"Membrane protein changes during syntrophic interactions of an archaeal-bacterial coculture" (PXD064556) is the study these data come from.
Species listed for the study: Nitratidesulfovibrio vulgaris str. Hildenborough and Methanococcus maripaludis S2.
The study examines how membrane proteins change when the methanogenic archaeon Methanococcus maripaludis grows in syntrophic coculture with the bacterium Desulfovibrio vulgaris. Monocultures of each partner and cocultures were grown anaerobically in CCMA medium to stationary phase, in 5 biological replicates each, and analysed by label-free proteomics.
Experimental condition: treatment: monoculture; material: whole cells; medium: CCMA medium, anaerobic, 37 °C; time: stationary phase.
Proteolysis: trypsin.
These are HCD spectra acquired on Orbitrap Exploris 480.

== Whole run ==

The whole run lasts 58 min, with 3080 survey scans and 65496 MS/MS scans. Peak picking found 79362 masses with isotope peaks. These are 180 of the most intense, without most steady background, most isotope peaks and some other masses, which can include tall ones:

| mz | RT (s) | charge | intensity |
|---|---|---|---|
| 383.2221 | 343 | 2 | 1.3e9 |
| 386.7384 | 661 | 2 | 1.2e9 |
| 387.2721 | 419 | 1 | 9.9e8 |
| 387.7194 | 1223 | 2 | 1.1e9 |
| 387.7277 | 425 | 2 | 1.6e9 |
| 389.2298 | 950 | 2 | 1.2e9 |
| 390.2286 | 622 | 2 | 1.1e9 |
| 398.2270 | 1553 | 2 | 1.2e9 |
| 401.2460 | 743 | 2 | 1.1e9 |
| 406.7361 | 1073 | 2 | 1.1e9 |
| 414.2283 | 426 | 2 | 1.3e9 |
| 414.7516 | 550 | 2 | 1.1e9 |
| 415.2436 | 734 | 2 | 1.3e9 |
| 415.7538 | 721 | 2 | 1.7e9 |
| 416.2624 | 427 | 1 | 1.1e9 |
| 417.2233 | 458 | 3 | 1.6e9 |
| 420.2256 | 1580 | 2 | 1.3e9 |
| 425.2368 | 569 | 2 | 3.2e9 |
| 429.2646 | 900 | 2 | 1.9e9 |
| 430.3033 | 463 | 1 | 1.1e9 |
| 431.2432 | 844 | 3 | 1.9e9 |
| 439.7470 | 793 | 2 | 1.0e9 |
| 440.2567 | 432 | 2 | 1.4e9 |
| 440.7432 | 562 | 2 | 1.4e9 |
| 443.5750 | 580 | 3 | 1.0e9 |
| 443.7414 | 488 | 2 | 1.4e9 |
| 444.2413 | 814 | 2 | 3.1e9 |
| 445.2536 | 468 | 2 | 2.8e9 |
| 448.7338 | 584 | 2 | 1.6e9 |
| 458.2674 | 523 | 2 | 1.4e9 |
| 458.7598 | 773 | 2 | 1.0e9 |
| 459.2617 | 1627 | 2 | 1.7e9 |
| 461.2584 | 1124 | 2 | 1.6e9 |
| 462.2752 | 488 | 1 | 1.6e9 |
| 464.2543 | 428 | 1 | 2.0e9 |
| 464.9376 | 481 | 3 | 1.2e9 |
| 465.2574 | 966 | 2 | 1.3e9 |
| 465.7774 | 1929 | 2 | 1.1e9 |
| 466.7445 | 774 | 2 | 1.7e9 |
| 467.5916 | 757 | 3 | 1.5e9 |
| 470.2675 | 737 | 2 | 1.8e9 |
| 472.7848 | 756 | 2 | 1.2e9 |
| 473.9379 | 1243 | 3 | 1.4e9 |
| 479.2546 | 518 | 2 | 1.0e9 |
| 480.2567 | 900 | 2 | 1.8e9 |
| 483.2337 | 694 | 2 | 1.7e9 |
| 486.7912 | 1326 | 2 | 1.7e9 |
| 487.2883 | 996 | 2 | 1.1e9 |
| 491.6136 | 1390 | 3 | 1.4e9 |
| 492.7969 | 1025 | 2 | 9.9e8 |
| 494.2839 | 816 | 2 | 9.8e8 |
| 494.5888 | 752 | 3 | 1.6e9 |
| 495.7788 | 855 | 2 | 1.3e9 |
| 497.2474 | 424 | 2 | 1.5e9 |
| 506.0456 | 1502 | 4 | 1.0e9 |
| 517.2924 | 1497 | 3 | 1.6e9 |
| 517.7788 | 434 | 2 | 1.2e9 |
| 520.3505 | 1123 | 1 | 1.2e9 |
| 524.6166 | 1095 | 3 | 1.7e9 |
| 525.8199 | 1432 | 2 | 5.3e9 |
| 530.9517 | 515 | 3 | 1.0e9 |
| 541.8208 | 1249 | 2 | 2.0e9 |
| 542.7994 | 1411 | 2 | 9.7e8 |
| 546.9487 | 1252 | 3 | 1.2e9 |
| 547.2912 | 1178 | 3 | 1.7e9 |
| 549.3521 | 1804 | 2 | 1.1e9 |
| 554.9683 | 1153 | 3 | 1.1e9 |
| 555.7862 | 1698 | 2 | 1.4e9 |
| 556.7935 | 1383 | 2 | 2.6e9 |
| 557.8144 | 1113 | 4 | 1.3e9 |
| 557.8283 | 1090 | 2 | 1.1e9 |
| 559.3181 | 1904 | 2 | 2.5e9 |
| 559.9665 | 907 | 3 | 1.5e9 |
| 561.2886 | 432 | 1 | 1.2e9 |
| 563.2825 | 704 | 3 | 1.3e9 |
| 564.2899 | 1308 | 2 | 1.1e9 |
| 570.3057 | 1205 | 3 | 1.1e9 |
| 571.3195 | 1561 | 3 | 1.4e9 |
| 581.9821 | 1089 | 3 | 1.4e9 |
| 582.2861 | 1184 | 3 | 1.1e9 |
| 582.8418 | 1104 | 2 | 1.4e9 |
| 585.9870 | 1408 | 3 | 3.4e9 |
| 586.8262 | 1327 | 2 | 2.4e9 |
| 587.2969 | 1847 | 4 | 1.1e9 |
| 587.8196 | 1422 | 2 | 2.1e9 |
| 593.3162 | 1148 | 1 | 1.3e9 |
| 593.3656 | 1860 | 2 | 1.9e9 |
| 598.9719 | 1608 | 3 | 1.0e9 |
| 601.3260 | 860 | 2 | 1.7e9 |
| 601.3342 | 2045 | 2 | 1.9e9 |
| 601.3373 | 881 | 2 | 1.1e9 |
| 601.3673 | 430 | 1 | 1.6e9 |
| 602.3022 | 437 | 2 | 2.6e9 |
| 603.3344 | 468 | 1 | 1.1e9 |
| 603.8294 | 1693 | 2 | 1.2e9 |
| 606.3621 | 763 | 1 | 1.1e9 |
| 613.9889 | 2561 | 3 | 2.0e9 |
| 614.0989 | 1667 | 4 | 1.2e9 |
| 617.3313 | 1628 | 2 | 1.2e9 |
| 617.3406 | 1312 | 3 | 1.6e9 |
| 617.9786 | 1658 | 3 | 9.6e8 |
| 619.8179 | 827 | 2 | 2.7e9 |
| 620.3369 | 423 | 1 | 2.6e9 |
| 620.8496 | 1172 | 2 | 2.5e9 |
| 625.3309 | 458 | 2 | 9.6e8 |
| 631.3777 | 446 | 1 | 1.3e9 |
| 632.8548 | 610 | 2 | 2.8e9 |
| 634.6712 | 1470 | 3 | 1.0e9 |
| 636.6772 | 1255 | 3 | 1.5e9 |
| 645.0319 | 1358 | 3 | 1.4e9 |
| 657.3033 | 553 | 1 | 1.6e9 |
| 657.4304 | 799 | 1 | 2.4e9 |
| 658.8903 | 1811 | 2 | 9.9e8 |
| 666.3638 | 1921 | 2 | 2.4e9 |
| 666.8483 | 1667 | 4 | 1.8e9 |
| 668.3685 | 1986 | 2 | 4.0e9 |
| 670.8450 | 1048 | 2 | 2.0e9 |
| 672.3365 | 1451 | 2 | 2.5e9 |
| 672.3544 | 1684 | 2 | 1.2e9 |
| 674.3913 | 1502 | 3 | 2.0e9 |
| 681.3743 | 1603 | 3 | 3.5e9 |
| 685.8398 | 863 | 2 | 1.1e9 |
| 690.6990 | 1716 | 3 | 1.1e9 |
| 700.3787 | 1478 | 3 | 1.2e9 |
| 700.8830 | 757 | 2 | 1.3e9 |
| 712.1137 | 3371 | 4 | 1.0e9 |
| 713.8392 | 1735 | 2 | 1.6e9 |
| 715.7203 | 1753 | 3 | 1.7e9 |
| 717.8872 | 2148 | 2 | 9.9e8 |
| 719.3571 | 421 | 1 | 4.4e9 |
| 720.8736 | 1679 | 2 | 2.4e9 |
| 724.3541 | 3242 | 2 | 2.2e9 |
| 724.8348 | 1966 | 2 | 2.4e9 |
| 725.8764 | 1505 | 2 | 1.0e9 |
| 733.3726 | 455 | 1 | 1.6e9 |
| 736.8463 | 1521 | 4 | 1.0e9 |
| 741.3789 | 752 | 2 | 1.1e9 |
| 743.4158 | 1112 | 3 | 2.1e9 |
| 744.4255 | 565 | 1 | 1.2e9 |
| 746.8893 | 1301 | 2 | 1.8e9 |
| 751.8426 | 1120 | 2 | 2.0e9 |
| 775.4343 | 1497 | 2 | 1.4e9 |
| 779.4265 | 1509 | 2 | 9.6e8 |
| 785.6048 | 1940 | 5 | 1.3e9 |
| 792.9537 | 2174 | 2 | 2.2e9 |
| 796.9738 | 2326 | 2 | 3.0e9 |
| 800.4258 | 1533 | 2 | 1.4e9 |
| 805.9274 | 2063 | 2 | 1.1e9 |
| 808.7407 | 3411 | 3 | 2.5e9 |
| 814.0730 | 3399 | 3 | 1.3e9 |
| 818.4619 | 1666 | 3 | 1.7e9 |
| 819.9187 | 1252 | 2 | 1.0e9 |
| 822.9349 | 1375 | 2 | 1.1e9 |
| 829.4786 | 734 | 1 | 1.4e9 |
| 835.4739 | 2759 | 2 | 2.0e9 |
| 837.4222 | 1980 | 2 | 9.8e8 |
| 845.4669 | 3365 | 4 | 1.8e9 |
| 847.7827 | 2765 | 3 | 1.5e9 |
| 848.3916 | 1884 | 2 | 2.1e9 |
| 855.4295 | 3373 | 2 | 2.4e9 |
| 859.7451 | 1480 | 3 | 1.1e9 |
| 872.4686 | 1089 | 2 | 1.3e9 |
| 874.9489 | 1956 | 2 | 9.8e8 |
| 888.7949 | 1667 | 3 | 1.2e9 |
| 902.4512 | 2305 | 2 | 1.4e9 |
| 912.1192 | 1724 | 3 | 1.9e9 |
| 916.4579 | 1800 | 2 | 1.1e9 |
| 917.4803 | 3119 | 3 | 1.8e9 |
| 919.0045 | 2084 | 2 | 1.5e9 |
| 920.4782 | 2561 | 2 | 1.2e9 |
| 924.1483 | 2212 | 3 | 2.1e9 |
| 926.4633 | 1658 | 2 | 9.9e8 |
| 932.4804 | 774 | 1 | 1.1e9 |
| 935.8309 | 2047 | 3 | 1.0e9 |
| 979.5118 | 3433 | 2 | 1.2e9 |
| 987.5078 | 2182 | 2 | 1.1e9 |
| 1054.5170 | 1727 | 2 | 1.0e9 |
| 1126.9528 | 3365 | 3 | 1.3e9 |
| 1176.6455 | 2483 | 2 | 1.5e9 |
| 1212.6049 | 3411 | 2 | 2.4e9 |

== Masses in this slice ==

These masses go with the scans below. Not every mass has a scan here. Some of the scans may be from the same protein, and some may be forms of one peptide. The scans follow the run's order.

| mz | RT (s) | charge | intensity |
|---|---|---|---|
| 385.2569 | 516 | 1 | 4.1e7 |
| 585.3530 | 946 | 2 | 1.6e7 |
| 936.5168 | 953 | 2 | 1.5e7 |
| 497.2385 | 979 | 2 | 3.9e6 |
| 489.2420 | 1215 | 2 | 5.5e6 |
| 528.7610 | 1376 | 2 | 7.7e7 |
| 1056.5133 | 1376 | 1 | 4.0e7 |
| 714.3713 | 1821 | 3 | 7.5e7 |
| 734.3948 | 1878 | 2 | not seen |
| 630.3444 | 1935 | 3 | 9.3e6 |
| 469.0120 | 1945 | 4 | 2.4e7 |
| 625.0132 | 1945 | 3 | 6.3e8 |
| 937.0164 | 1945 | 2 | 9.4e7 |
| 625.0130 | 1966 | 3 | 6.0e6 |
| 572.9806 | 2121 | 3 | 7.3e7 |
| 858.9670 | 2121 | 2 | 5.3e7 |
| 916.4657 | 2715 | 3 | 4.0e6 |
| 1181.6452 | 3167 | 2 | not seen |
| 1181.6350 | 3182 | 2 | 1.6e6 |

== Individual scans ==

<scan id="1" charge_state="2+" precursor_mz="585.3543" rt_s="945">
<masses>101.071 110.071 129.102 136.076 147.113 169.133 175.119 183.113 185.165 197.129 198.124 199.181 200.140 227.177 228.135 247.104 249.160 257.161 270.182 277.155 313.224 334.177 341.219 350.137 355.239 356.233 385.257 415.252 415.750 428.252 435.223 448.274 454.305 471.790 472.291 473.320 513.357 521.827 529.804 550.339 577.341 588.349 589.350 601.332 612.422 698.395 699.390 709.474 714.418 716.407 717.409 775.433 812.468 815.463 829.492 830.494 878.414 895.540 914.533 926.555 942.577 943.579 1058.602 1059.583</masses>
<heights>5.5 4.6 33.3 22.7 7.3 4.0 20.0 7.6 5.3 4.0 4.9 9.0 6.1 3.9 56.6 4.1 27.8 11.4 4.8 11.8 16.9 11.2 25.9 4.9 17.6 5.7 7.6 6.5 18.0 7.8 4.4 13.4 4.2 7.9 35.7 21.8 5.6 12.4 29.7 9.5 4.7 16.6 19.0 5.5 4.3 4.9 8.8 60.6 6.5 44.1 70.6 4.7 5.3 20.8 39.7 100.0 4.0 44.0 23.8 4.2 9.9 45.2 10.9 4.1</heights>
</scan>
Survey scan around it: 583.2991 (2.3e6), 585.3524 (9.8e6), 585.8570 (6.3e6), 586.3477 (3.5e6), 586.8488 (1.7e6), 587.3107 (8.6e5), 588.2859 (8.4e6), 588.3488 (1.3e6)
Candidates: {"AGVIIQDGIKR": "99%"}
From: Rhodanese-like (MMP0900, Q6LYT7)
Explained peaks: {"101.071": "a2", "175.119": "y1", "200.140": "a3", "228.135": "b3", "270.182": "internal GVI", "313.224": "a4", "341.219": "b4", "415.252": "y7++", "454.305": "b5", "471.790": "y8++", "473.320": "y4", "588.349": "y5", "698.395": "y6-H2O", "716.407": "y6", "812.468": "y7-NH3", "829.492": "y7", "942.577": "y8"}

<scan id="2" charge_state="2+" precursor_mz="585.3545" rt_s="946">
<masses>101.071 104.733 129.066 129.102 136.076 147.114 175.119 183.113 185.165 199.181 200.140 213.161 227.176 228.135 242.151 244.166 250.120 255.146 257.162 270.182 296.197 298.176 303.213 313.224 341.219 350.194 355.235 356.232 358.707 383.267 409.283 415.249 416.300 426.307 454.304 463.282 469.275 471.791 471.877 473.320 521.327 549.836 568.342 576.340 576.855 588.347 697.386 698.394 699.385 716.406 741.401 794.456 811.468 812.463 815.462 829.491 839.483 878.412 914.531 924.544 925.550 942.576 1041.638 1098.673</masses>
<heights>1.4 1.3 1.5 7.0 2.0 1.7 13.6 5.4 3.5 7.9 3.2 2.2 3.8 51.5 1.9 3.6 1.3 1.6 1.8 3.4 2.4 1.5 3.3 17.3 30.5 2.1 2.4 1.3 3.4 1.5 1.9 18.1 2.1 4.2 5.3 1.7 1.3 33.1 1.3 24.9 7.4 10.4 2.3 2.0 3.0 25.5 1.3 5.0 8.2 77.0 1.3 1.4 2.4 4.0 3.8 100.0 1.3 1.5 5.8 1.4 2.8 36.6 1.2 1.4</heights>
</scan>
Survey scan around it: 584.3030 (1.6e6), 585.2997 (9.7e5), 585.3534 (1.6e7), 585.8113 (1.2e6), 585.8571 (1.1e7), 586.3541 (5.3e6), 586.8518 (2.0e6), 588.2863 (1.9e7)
The same precursor as scan 1 and at about the same time. The peaks in common include scan 1's y1, y4, y5, y6, y7, y7++, y8 and y8++.
Candidates: {"AGVIIQDGIKR": "99%"}
From: Rhodanese-like (MMP0900, Q6LYT7)
Explained peaks: {"101.071": "a2", "129.066": "b2", "175.119": "y1", "185.165": "internal VI-CO", "199.181": "internal II-CO", "200.140": "a3", "213.161": "internal VI", "227.176": "internal II", "228.135": "b3", "242.151": "internal IQ", "270.182": "internal GVI", "303.213": "y2", "313.224": "a4", "341.219": "b4", "350.194": "y6-NH3++", "355.235": "internal IIQ", "358.707": "y6++", "383.267": "internal GVII", "415.249": "y7++", "416.300": "y3", "426.307": "a5", "454.304": "b5", "463.282": "y8-NH3++", "471.791": "y8++", "473.320": "y4", "521.327": "y9++", "549.836": "y10++", "588.347": "y5", "697.386": "b7", "698.394": "y6-H2O", "699.385": "y6-NH3", "716.406": "y6", "812.463": "y7-NH3", "829.491": "y7", "925.550": "y8-NH3", "942.576": "y8", "1041.638": "y9", "1098.673": "y10"}

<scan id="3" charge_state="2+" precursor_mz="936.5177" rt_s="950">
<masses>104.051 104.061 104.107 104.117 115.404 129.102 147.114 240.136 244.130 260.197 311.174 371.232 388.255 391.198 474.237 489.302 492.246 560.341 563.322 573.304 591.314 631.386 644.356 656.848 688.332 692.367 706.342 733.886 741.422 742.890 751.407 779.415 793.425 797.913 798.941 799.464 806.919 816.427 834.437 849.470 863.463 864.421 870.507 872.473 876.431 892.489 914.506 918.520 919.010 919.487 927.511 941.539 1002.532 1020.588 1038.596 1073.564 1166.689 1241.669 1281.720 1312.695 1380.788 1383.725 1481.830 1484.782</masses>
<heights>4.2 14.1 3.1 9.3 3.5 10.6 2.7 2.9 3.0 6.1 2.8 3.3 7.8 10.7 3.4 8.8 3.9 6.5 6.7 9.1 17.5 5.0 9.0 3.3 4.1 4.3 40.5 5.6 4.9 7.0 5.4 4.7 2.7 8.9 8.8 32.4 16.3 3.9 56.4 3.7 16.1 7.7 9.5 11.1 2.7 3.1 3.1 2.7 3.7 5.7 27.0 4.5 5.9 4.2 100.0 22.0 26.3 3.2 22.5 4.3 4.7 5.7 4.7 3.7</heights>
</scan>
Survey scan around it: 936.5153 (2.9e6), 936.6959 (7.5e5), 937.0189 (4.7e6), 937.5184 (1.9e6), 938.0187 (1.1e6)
Candidates: no peptide assigned

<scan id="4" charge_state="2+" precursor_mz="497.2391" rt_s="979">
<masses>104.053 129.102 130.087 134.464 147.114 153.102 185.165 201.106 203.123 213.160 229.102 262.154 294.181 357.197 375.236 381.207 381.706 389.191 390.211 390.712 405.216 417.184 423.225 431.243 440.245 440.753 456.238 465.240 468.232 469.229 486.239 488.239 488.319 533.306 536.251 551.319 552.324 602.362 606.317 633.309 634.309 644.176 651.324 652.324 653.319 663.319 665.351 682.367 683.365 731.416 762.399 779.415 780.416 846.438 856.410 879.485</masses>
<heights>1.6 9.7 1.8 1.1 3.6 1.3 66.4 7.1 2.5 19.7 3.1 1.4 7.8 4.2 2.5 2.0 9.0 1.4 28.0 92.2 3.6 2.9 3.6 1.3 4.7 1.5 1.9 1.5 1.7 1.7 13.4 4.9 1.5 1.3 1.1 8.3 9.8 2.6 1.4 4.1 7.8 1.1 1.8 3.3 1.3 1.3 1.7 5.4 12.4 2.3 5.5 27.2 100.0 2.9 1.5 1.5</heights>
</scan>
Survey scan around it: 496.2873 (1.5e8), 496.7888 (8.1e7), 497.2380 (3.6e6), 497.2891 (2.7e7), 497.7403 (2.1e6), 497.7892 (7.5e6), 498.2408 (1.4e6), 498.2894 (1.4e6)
Candidates: {"M(+15.99)DENILSR": "90%"}
From: Rhodanese-like (MMP0900, Q6LYT7)
Explained peaks: {"104.053": "M immonium", "262.154": "y2", "357.197": "y6-H2O++", "375.236": "y3", "465.240": "prec-CH4SO++", "488.239": "prec-H2O++", "488.319": "y4", "602.362": "y5", "731.416": "y6", "846.438": "y7"}
Probably co-isolated: IVPMKEFK [z=2] - y1 147.114, b2 213.160, y2 294.181, y3 423.225, y4 551.319, y5 682.367, y6 779.415

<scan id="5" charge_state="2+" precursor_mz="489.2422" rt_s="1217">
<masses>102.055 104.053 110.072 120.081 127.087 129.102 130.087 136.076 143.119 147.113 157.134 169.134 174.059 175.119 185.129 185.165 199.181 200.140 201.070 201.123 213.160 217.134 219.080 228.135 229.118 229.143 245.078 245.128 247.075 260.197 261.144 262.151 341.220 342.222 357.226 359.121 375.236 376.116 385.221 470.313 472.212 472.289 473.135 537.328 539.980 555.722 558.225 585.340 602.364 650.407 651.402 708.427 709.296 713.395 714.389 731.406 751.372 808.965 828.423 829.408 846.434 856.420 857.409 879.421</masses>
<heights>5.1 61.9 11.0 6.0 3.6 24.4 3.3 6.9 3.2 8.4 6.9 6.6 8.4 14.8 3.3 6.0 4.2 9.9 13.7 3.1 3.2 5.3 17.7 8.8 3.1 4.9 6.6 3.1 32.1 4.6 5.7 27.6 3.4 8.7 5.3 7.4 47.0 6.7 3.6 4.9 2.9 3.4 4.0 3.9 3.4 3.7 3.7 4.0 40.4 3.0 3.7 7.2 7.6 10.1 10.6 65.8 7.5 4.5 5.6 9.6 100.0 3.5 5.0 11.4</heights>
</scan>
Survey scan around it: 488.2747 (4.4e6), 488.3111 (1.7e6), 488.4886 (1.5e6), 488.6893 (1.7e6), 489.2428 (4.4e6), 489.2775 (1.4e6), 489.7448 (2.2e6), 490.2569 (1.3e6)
Compared with scan 4, this peptide measures about 15.99 Da lighter. Shared peaks include that scan's y2, y3, y5, y6 and y7.
Candidates: {"MDENILSR": "99%"}
From: Rhodanese-like (MMP0900, Q6LYT7)
Explained peaks: {"102.055": "E immonium", "104.053": "M immonium", "175.119": "y1", "200.140": "internal NI-CO", "201.123": "internal LS", "219.080": "a2", "228.135": "internal NI", "245.078": "internal DE", "245.128": "y2-NH3", "247.075": "b2", "262.151": "y2", "341.220": "internal NIL", "357.226": "y3-H2O", "359.121": "internal DEN", "375.236": "y3", "376.116": "b3", "470.313": "y4-H2O", "473.135": "b4-NH3", "585.340": "y5-NH3", "602.364": "y5", "713.395": "y6-H2O", "731.406": "y6", "828.423": "y7-H2O", "829.408": "y7-NH3", "846.434": "y7"}

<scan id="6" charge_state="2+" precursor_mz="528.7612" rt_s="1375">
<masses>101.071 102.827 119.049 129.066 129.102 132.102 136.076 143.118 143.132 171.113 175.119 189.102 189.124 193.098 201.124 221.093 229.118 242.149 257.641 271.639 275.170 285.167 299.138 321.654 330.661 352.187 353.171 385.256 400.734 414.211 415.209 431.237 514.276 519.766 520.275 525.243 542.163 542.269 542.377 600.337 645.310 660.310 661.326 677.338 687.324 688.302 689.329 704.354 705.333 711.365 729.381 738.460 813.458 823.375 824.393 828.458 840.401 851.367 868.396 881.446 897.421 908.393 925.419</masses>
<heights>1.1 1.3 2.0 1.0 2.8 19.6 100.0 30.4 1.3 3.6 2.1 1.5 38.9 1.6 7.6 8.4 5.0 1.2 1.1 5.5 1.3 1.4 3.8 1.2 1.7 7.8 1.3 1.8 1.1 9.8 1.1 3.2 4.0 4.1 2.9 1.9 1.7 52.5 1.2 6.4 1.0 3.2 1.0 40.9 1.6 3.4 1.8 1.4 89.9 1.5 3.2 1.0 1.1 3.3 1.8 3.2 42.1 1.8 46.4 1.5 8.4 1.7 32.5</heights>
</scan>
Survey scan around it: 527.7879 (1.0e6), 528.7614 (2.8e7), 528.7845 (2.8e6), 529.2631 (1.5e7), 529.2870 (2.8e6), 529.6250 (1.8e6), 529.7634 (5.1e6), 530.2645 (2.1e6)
Candidates: {"RGAEQYYGI": "99%"}
From: Flagella accessory protein E (flaE, Q6LWN8)
Explained peaks: {"101.071": "Q immonium", "129.066": "internal GA", "132.102": "y1", "136.076": "Y immonium", "171.113": "y2-H2O", "189.124": "y2", "193.098": "internal YG-CO", "221.093": "internal YG", "271.639": "b5++", "285.167": "b3", "352.187": "y3", "353.171": "b6++", "414.211": "b4", "514.276": "a5", "525.243": "b5-NH3", "542.269": "b5", "677.338": "a6", "687.324": "b6-H2O", "688.302": "b6-NH3", "705.333": "b6", "840.401": "a7", "851.367": "b7-NH3", "868.396": "b7", "897.421": "a8", "908.393": "b8-NH3", "925.419": "b8"}

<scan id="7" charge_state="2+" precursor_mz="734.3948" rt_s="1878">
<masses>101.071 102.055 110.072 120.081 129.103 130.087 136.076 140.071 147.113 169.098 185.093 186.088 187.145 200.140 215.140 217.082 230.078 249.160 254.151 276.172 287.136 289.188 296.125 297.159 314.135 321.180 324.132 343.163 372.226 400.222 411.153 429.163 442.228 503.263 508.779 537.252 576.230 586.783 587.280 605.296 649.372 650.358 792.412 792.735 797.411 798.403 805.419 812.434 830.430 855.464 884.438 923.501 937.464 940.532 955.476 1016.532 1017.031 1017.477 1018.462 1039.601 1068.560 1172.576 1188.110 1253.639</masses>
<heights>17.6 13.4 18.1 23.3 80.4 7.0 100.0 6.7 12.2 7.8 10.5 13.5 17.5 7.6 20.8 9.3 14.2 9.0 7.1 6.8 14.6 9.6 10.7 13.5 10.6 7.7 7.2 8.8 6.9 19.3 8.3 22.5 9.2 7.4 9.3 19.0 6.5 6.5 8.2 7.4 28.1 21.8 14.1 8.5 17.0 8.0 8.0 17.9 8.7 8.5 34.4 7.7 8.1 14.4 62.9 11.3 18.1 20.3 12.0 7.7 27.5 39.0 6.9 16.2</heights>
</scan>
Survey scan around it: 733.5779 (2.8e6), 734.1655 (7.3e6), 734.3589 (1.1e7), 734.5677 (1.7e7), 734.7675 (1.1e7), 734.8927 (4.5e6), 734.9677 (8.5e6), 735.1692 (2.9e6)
Candidates: {"LTGQIASFISESSK": "99%"}
From: Rhodanese-like (MMP0900, Q6LYT7)
Explained peaks: {"101.071": "Q immonium", "102.055": "E immonium", "120.081": "F immonium", "129.103": "y1-H2O", "130.087": "y1-NH3", "147.113": "y1", "187.145": "a2", "215.140": "b2", "254.151": "b3-H2O", "287.136": "internal TGQ", "321.180": "y3", "372.226": "a4", "400.222": "b4", "537.252": "y5", "797.411": "y7", "884.438": "y8", "937.464": "y9-H2O", "955.476": "y9", "1068.560": "y10", "1253.639": "y12"}

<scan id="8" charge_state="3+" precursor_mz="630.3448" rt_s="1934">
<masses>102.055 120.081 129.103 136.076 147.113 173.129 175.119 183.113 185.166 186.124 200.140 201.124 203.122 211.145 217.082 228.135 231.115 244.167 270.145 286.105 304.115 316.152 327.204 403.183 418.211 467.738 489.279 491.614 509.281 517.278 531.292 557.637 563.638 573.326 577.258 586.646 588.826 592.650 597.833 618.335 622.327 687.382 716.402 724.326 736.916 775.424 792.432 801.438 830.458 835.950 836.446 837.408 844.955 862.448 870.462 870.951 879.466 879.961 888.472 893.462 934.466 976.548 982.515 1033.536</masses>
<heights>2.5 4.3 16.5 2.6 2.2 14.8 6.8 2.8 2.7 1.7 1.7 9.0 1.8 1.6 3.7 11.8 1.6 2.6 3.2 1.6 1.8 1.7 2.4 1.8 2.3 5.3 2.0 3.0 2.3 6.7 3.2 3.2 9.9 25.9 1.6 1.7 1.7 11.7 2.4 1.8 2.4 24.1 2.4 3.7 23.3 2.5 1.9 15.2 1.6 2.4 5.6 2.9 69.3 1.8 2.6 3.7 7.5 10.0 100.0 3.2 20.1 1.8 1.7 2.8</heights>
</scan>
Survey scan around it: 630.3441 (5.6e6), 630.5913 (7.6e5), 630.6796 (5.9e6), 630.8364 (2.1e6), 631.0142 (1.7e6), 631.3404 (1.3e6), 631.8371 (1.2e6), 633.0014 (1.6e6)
Candidates: {"ISSEVLDKLEW(+15.99)EIRR": "70%", "something else": "30%"}
From: Flagella accessory protein E (flaE, Q6LWN8), if the peptide is right
Explained peaks: {"102.055": "E immonium", "173.129": "a2", "175.119": "y1", "183.113": "b2-H2O", "201.124": "b2", "217.082": "internal SE", "270.145": "b3-H2O", "286.105": "internal SSE-H2O", "304.115": "internal SSE", "316.152": "internal SEV", "403.183": "internal SSEV", "509.281": "y7++", "563.638": "y13+++", "573.326": "y8++", "592.650": "y14+++", "622.327": "y9-NH3++", "687.382": "y10++", "736.916": "y11++", "775.424": "y5", "792.432": "y12-H2O++", "801.438": "y12++", "835.950": "y13-H2O++", "836.446": "y13-NH3++", "844.955": "y13++", "879.466": "y14-H2O++", "879.961": "y14-NH3++", "888.472": "y14++"}

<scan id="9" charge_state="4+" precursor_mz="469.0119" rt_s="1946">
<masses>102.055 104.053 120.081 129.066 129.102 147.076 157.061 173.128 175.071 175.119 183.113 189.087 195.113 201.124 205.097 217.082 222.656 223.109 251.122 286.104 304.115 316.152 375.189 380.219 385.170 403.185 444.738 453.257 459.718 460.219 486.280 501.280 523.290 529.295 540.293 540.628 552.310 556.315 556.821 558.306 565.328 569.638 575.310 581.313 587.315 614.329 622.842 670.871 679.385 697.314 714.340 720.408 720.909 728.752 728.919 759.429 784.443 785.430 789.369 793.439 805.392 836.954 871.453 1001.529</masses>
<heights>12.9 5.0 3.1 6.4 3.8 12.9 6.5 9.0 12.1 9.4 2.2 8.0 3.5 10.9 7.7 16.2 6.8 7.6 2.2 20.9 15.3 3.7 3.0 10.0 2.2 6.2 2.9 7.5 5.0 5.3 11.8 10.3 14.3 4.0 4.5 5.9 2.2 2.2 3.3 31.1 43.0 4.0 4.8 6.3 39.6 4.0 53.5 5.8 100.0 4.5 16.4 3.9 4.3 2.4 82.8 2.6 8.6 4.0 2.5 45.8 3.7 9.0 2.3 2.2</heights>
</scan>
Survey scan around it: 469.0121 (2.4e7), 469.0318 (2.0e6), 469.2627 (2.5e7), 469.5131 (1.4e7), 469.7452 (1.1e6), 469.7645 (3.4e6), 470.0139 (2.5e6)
Candidates: {"ISSEVLDKLEWEIRR": "99%"}
From: Flagella accessory protein E (flaE, Q6LWN8)
Explained peaks: {"102.055": "E immonium", "147.076": "internal SS-CO", "157.061": "internal SS-H2O", "173.128": "a2", "175.071": "internal SS", "175.119": "y1", "183.113": "b2-H2O", "189.087": "internal SE-CO", "201.124": "b2", "217.082": "internal SE", "222.656": "y3++", "286.104": "internal SSE-H2O", "304.115": "internal SSE", "316.152": "internal SEV", "380.219": "y5++", "403.185": "internal SSEV", "444.738": "y6++", "453.257": "y10+++", "486.280": "y11+++", "501.280": "y7++", "529.295": "y12+++", "556.821": "y8-NH3++", "558.306": "y13+++", "565.328": "y8++", "587.315": "y14+++", "614.329": "y9-NH3++", "622.842": "y9++", "670.871": "y10-NH3++", "679.385": "y10++", "720.408": "y11-NH3++", "720.909": "y11-NH3++ 13C", "728.919": "y11++", "759.429": "y5", "793.439": "y12++", "836.954": "y13++"}

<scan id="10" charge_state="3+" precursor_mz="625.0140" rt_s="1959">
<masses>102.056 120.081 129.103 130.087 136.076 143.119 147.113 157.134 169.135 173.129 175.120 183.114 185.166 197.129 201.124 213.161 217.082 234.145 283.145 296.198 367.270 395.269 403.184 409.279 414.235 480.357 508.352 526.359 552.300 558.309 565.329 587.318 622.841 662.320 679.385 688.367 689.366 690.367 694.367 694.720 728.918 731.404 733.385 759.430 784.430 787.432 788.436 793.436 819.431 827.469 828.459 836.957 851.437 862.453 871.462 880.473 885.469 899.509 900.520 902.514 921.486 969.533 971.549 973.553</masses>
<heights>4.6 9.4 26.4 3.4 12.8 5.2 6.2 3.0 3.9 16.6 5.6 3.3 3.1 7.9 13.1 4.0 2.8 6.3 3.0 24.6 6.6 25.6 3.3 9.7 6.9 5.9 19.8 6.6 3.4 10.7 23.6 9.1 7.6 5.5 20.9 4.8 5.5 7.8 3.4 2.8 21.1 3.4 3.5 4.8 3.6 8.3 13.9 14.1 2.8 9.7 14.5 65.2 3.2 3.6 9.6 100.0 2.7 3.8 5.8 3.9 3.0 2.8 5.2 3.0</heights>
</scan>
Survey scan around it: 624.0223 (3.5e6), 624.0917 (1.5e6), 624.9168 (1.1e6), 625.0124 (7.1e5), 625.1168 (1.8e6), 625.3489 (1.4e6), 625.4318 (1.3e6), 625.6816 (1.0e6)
The same neutral mass as scan 9, in a different charge state and at about the same time. Shared peaks include that scan's y8++, y9++, y10++, y11++, y12++, y13++, y13+++ and y14+++.
Candidates: {"ISSEVLDKLEWEIRR": "99%"}
From: Flagella accessory protein E (flaE, Q6LWN8)
Explained peaks: {"102.056": "E immonium", "173.129": "a2", "175.120": "y1", "183.114": "b2-H2O", "185.166": "internal VL-CO", "201.124": "b2", "213.161": "internal VL", "217.082": "internal SE", "403.184": "internal SSEV", "558.309": "y13+++", "565.329": "y8++", "587.318": "y14+++", "622.841": "y9++", "679.385": "y10++", "728.918": "y11++", "759.430": "y5", "784.430": "y12-H2O++", "793.436": "y12++", "836.957": "y13++", "871.462": "y14-H2O++", "880.473": "y14++"}
Probably co-isolated: RMMIVGVLAAPEGINAVK [z=3] - y1 147.113, b6 688.367, b7 787.432, y8 827.469, b8 900.520, y10 969.533, b9 971.549

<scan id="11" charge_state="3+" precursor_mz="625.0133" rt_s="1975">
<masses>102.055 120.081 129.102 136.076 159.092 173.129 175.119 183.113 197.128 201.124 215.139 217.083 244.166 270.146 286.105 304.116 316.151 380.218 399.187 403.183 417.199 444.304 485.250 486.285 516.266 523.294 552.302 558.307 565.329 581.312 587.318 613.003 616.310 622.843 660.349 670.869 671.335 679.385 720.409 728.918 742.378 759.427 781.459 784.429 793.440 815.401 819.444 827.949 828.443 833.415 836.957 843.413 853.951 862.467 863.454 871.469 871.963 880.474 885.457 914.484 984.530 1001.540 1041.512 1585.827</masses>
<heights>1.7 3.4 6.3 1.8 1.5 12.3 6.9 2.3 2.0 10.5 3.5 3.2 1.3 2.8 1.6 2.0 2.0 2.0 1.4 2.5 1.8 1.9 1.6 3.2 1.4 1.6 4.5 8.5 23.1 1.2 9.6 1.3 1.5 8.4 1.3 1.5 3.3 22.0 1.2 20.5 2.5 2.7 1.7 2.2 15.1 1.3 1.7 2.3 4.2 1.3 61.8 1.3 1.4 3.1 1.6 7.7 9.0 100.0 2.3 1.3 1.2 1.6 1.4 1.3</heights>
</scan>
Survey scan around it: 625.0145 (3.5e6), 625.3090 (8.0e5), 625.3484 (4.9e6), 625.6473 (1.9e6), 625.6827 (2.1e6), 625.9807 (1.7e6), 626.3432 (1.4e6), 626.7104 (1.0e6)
The same neutral mass as scan 9, at another charge and at about the same time. Shared peaks include scan 9's y8++, y9++, y10++, y11++, y12++, y13++, y13+++ and y14+++.
Candidates: {"ISSEVLDKLEWEIRR": "99%"}
From: Flagella accessory protein E (flaE, Q6LWN8)
Explained peaks: {"102.055": "E immonium", "159.092": "W immonium", "173.129": "a2", "175.119": "y1", "183.113": "b2-H2O", "201.124": "b2", "217.083": "internal SE", "270.146": "b3-H2O", "286.105": "internal SSE-H2O", "304.116": "internal SSE", "316.151": "internal SEV", "380.218": "y5++", "399.187": "b4-H2O", "403.183": "internal SSEV", "417.199": "b4", "444.304": "y3", "516.266": "b5", "558.307": "y13+++", "565.329": "y8++", "587.318": "y14+++", "622.843": "y9++", "670.869": "y10-NH3++", "679.385": "y10++", "720.409": "y11-NH3++", "728.918": "y11++", "759.427": "y5", "784.429": "y12-H2O++", "793.440": "y12++", "827.949": "y13-H2O++", "828.443": "y13-NH3++", "836.957": "y13++", "871.469": "y14-H2O++", "871.963": "y14-NH3++", "880.474": "y14++", "984.530": "y7-NH3"}

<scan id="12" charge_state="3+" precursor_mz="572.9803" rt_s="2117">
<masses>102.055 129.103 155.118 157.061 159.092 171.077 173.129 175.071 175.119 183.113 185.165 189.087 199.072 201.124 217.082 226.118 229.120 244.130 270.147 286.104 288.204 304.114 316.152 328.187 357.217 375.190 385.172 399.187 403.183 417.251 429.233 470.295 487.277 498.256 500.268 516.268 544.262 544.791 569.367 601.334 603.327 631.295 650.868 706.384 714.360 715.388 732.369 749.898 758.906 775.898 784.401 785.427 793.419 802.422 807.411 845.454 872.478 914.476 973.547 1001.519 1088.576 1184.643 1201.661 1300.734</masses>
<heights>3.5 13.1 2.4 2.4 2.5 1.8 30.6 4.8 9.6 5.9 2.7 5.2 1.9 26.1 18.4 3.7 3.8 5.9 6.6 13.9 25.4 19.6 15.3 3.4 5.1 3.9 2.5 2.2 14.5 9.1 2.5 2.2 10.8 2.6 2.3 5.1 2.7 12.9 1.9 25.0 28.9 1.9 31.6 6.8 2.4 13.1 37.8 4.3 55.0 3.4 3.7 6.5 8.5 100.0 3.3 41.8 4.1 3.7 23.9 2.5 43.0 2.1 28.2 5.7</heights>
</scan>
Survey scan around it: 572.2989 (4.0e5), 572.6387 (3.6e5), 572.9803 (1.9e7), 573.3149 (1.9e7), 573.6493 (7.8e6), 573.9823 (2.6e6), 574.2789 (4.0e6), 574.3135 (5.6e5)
Compared with scan 11, this peptide measures about 156.10 Da lighter. Shared peaks include that scan's b2, b5 and y1. Shifted by that mass, divided by the ion's charge: that scan's y3 to 288.204 (y2 here), y5 to 603.327 (y4 here), y8++ to 487.277 (y7++ here), y9++ to 544.791 (y8++ here), y10++ to 601.334 (y9++ here).
Candidates: {"ISSEVLDKLEWEIR": "99%"}
From: Flagella accessory protein E (flaE, Q6LWN8)
Explained peaks: {"102.055": "E immonium", "157.061": "internal SS-H2O", "159.092": "W immonium", "173.129": "a2", "175.071": "internal SS", "175.119": "y1", "183.113": "b2-H2O", "189.087": "internal SE-CO", "199.072": "internal SE-H2O", "201.124": "b2", "217.082": "internal SE", "229.120": "internal EV", "244.130": "internal DK", "270.147": "b3-H2O", "286.104": "internal SSE-H2O", "288.204": "y2", "304.114": "internal SSE", "316.152": "internal SEV", "328.187": "internal VLD", "357.217": "internal LDK", "399.187": "b4-H2O", "403.183": "internal SSEV", "417.251": "y3", "429.233": "internal SEVL", "470.295": "internal LDKL", "487.277": "y7++", "498.256": "b5-H2O", "516.268": "b5", "544.791": "y8++", "601.334": "y9++", "603.327": "y4", "650.868": "y10++", "706.384": "y11-H2O++", "714.360": "y5-H2O", "715.388": "y11++", "732.369": "y5", "749.898": "y12-H2O++", "758.906": "y12++", "793.419": "y13-H2O++", "802.422": "y13++", "845.454": "y6", "872.478": "b8", "973.547": "y7", "1088.576": "y8", "1184.643": "y9-NH3", "1201.661": "y9", "1300.734": "y10"}

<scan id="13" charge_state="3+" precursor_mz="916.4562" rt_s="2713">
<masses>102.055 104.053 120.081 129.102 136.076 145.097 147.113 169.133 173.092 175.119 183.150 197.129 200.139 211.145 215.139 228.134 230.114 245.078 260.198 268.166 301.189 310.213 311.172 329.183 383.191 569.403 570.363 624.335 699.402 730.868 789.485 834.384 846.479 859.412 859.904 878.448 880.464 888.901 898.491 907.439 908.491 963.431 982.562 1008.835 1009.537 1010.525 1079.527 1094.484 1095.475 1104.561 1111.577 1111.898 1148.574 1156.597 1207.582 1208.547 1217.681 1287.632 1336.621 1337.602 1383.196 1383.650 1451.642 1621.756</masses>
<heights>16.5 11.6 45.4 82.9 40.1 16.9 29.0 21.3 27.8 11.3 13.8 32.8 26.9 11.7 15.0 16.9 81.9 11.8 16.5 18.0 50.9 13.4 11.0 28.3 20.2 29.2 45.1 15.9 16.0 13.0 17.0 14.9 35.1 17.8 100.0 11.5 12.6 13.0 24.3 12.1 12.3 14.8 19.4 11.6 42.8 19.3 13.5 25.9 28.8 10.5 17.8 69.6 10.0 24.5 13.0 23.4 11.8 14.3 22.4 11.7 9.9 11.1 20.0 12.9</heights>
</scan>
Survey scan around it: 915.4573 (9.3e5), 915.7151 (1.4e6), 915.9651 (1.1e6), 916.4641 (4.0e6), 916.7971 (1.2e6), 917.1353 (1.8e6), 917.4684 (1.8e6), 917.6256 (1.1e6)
Candidates: {"NITKPSVLEFSDEMFYFEPVNIK": "90%"}
From: Rhodanese-like (MMP0900, Q6LYT7)
Explained peaks: {"102.055": "E immonium", "104.053": "M immonium", "120.081": "F immonium", "129.102": "y1-H2O", "136.076": "Y immonium", "147.113": "y1", "200.139": "a2", "228.134": "b2", "260.198": "y2", "301.189": "a3", "311.172": "b3-H2O", "329.183": "b3", "570.363": "y5", "624.335": "b6-NH3", "699.402": "y6", "730.868": "b13++", "846.479": "y7", "878.448": "y22+++", "982.562": "b9", "1009.537": "y8", "1156.597": "y9", "1287.632": "y10"}

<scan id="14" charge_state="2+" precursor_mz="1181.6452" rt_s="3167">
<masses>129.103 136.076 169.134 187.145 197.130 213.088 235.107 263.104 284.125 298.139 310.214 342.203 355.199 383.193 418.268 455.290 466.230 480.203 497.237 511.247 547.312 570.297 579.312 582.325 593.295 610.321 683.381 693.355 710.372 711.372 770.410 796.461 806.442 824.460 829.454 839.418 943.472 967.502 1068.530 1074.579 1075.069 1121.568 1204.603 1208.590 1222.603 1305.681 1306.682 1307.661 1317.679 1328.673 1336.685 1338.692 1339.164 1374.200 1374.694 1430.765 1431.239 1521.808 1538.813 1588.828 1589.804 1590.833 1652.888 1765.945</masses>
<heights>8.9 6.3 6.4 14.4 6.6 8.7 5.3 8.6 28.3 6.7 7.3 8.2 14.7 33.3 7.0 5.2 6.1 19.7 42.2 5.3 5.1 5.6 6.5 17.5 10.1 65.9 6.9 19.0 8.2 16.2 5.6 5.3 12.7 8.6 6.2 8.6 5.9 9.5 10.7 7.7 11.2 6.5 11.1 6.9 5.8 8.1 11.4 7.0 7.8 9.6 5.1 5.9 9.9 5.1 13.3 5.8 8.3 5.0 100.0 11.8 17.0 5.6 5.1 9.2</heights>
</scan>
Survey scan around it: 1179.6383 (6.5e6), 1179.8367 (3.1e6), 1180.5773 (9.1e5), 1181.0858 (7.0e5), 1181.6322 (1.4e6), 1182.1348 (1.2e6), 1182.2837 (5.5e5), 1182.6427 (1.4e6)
Candidates: {"TIPDAVNIPLFLTQEYETIGK": "90%"}
From: Rhodanese-like (MMP0900, Q6LYT7)
Explained peaks: {"129.103": "y1-H2O", "136.076": "Y immonium", "187.145": "a2", "197.130": "b2-H2O", "284.125": "internal PDA", "383.193": "internal PDAV", "418.268": "y4", "497.237": "internal PDAVN", "547.312": "y5", "579.312": "b6-H2O", "610.321": "internal PDAVNI", "693.355": "b7-H2O", "710.372": "y6", "711.372": "b7", "796.461": "a8", "806.442": "b8-H2O", "824.460": "b8", "839.418": "y7", "1068.530": "y9", "1074.579": "y19++", "1328.673": "y11", "1521.808": "y13-NH3", "1538.813": "y13", "1652.888": "b15", "1765.945": "y15"}

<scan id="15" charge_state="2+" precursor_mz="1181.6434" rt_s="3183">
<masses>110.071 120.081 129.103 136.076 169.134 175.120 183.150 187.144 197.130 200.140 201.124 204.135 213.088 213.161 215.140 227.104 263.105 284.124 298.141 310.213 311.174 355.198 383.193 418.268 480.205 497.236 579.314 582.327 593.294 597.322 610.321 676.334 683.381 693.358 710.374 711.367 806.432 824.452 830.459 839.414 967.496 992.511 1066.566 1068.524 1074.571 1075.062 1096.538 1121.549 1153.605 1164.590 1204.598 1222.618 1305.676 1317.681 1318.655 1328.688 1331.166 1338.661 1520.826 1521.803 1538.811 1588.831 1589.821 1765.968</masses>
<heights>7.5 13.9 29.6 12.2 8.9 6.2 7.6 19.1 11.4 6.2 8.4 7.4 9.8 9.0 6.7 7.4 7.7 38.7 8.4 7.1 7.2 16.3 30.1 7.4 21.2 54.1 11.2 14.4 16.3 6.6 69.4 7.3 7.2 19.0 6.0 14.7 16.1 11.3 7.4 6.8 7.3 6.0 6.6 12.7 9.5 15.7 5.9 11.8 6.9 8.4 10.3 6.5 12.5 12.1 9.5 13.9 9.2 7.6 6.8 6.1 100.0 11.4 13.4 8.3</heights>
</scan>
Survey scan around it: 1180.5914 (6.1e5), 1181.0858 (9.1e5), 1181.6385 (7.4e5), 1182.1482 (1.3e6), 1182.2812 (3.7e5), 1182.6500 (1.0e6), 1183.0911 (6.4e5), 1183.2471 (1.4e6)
The same precursor as scan 14 and at about the same time. The peaks in common include scan 14's y4, y6, y7, y9, y11, y13, y15 and y19++.
Candidates: {"TIPDAVNIPLFLTQEYETIGK": "90%"}
From: Rhodanese-like (MMP0900, Q6LYT7)
Explained peaks: {"120.081": "F immonium", "129.103": "y1-H2O", "136.076": "Y immonium", "187.144": "a2", "197.130": "b2-H2O", "204.135": "y2", "215.140": "b2", "284.124": "internal PDA", "383.193": "internal PDAV", "418.268": "y4", "497.236": "internal PDAVN", "579.314": "b6-H2O", "597.322": "b6", "610.321": "internal PDAVNI", "693.358": "b7-H2O", "710.374": "y6", "711.367": "b7", "806.432": "b8-H2O", "824.452": "b8", "839.414": "y7", "1068.524": "y9", "1074.571": "y19++", "1164.590": "y10-NH3", "1328.688": "y11", "1520.826": "y13-H2O", "1521.803": "y13-NH3", "1538.811": "y13", "1765.968": "y15"}

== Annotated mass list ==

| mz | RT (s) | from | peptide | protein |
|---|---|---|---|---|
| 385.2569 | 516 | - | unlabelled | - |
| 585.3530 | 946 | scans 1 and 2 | AGVIIQDGIKR | Rhodanese-like (Q6LYT7) |
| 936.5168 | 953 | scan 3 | unlabelled | - |
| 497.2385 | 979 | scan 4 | M(+15.99)DENILSR | Rhodanese-like (Q6LYT7) |
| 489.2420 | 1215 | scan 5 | MDENILSR | Rhodanese-like (Q6LYT7) |
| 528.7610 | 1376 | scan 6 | RGAEQYYGI | flaE |
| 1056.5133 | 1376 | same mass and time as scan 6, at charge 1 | RGAEQYYGI | flaE |
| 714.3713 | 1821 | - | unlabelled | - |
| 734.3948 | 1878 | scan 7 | LTGQIASFISESSK | Rhodanese-like (Q6LYT7) |
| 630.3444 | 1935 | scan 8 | ISSEVLDKLEW(+15.99)EIRR (uncertain) | flaE, if the peptide is right |
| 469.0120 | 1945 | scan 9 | ISSEVLDKLEWEIRR | flaE |
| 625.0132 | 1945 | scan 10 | ISSEVLDKLEWEIRR | flaE |
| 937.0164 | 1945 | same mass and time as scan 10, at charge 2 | ISSEVLDKLEWEIRR | flaE |
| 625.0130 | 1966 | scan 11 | ISSEVLDKLEWEIRR | flaE |
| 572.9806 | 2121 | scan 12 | ISSEVLDKLEWEIR | flaE |
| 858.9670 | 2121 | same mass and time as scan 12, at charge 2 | ISSEVLDKLEWEIR | flaE |
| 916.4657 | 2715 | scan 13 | NITKPSVLEFSDEMFYFEPVNIK | Rhodanese-like (Q6LYT7) |
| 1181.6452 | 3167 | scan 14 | TIPDAVNIPLFLTQEYETIGK | Rhodanese-like (Q6LYT7) |
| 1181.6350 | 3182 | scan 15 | TIPDAVNIPLFLTQEYETIGK | Rhodanese-like (Q6LYT7) |

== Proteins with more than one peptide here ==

- Scans 1, 2, 4, 5, 7, 13, 14 and 15: 5 peptides of Rhodanese-like (MMP0900, Q6LYT7). These scans cover residues 1-8, 40-76, 119-139 and 153-163 of its 217 residues.
- Scans 6, 9, 10, 11 and 12: 3 peptides of Flagella accessory protein E (flaE, Q6LWN8). These scans cover residues 110-124 and 127-135 of its 135 residues. Scan 8 may belong here too.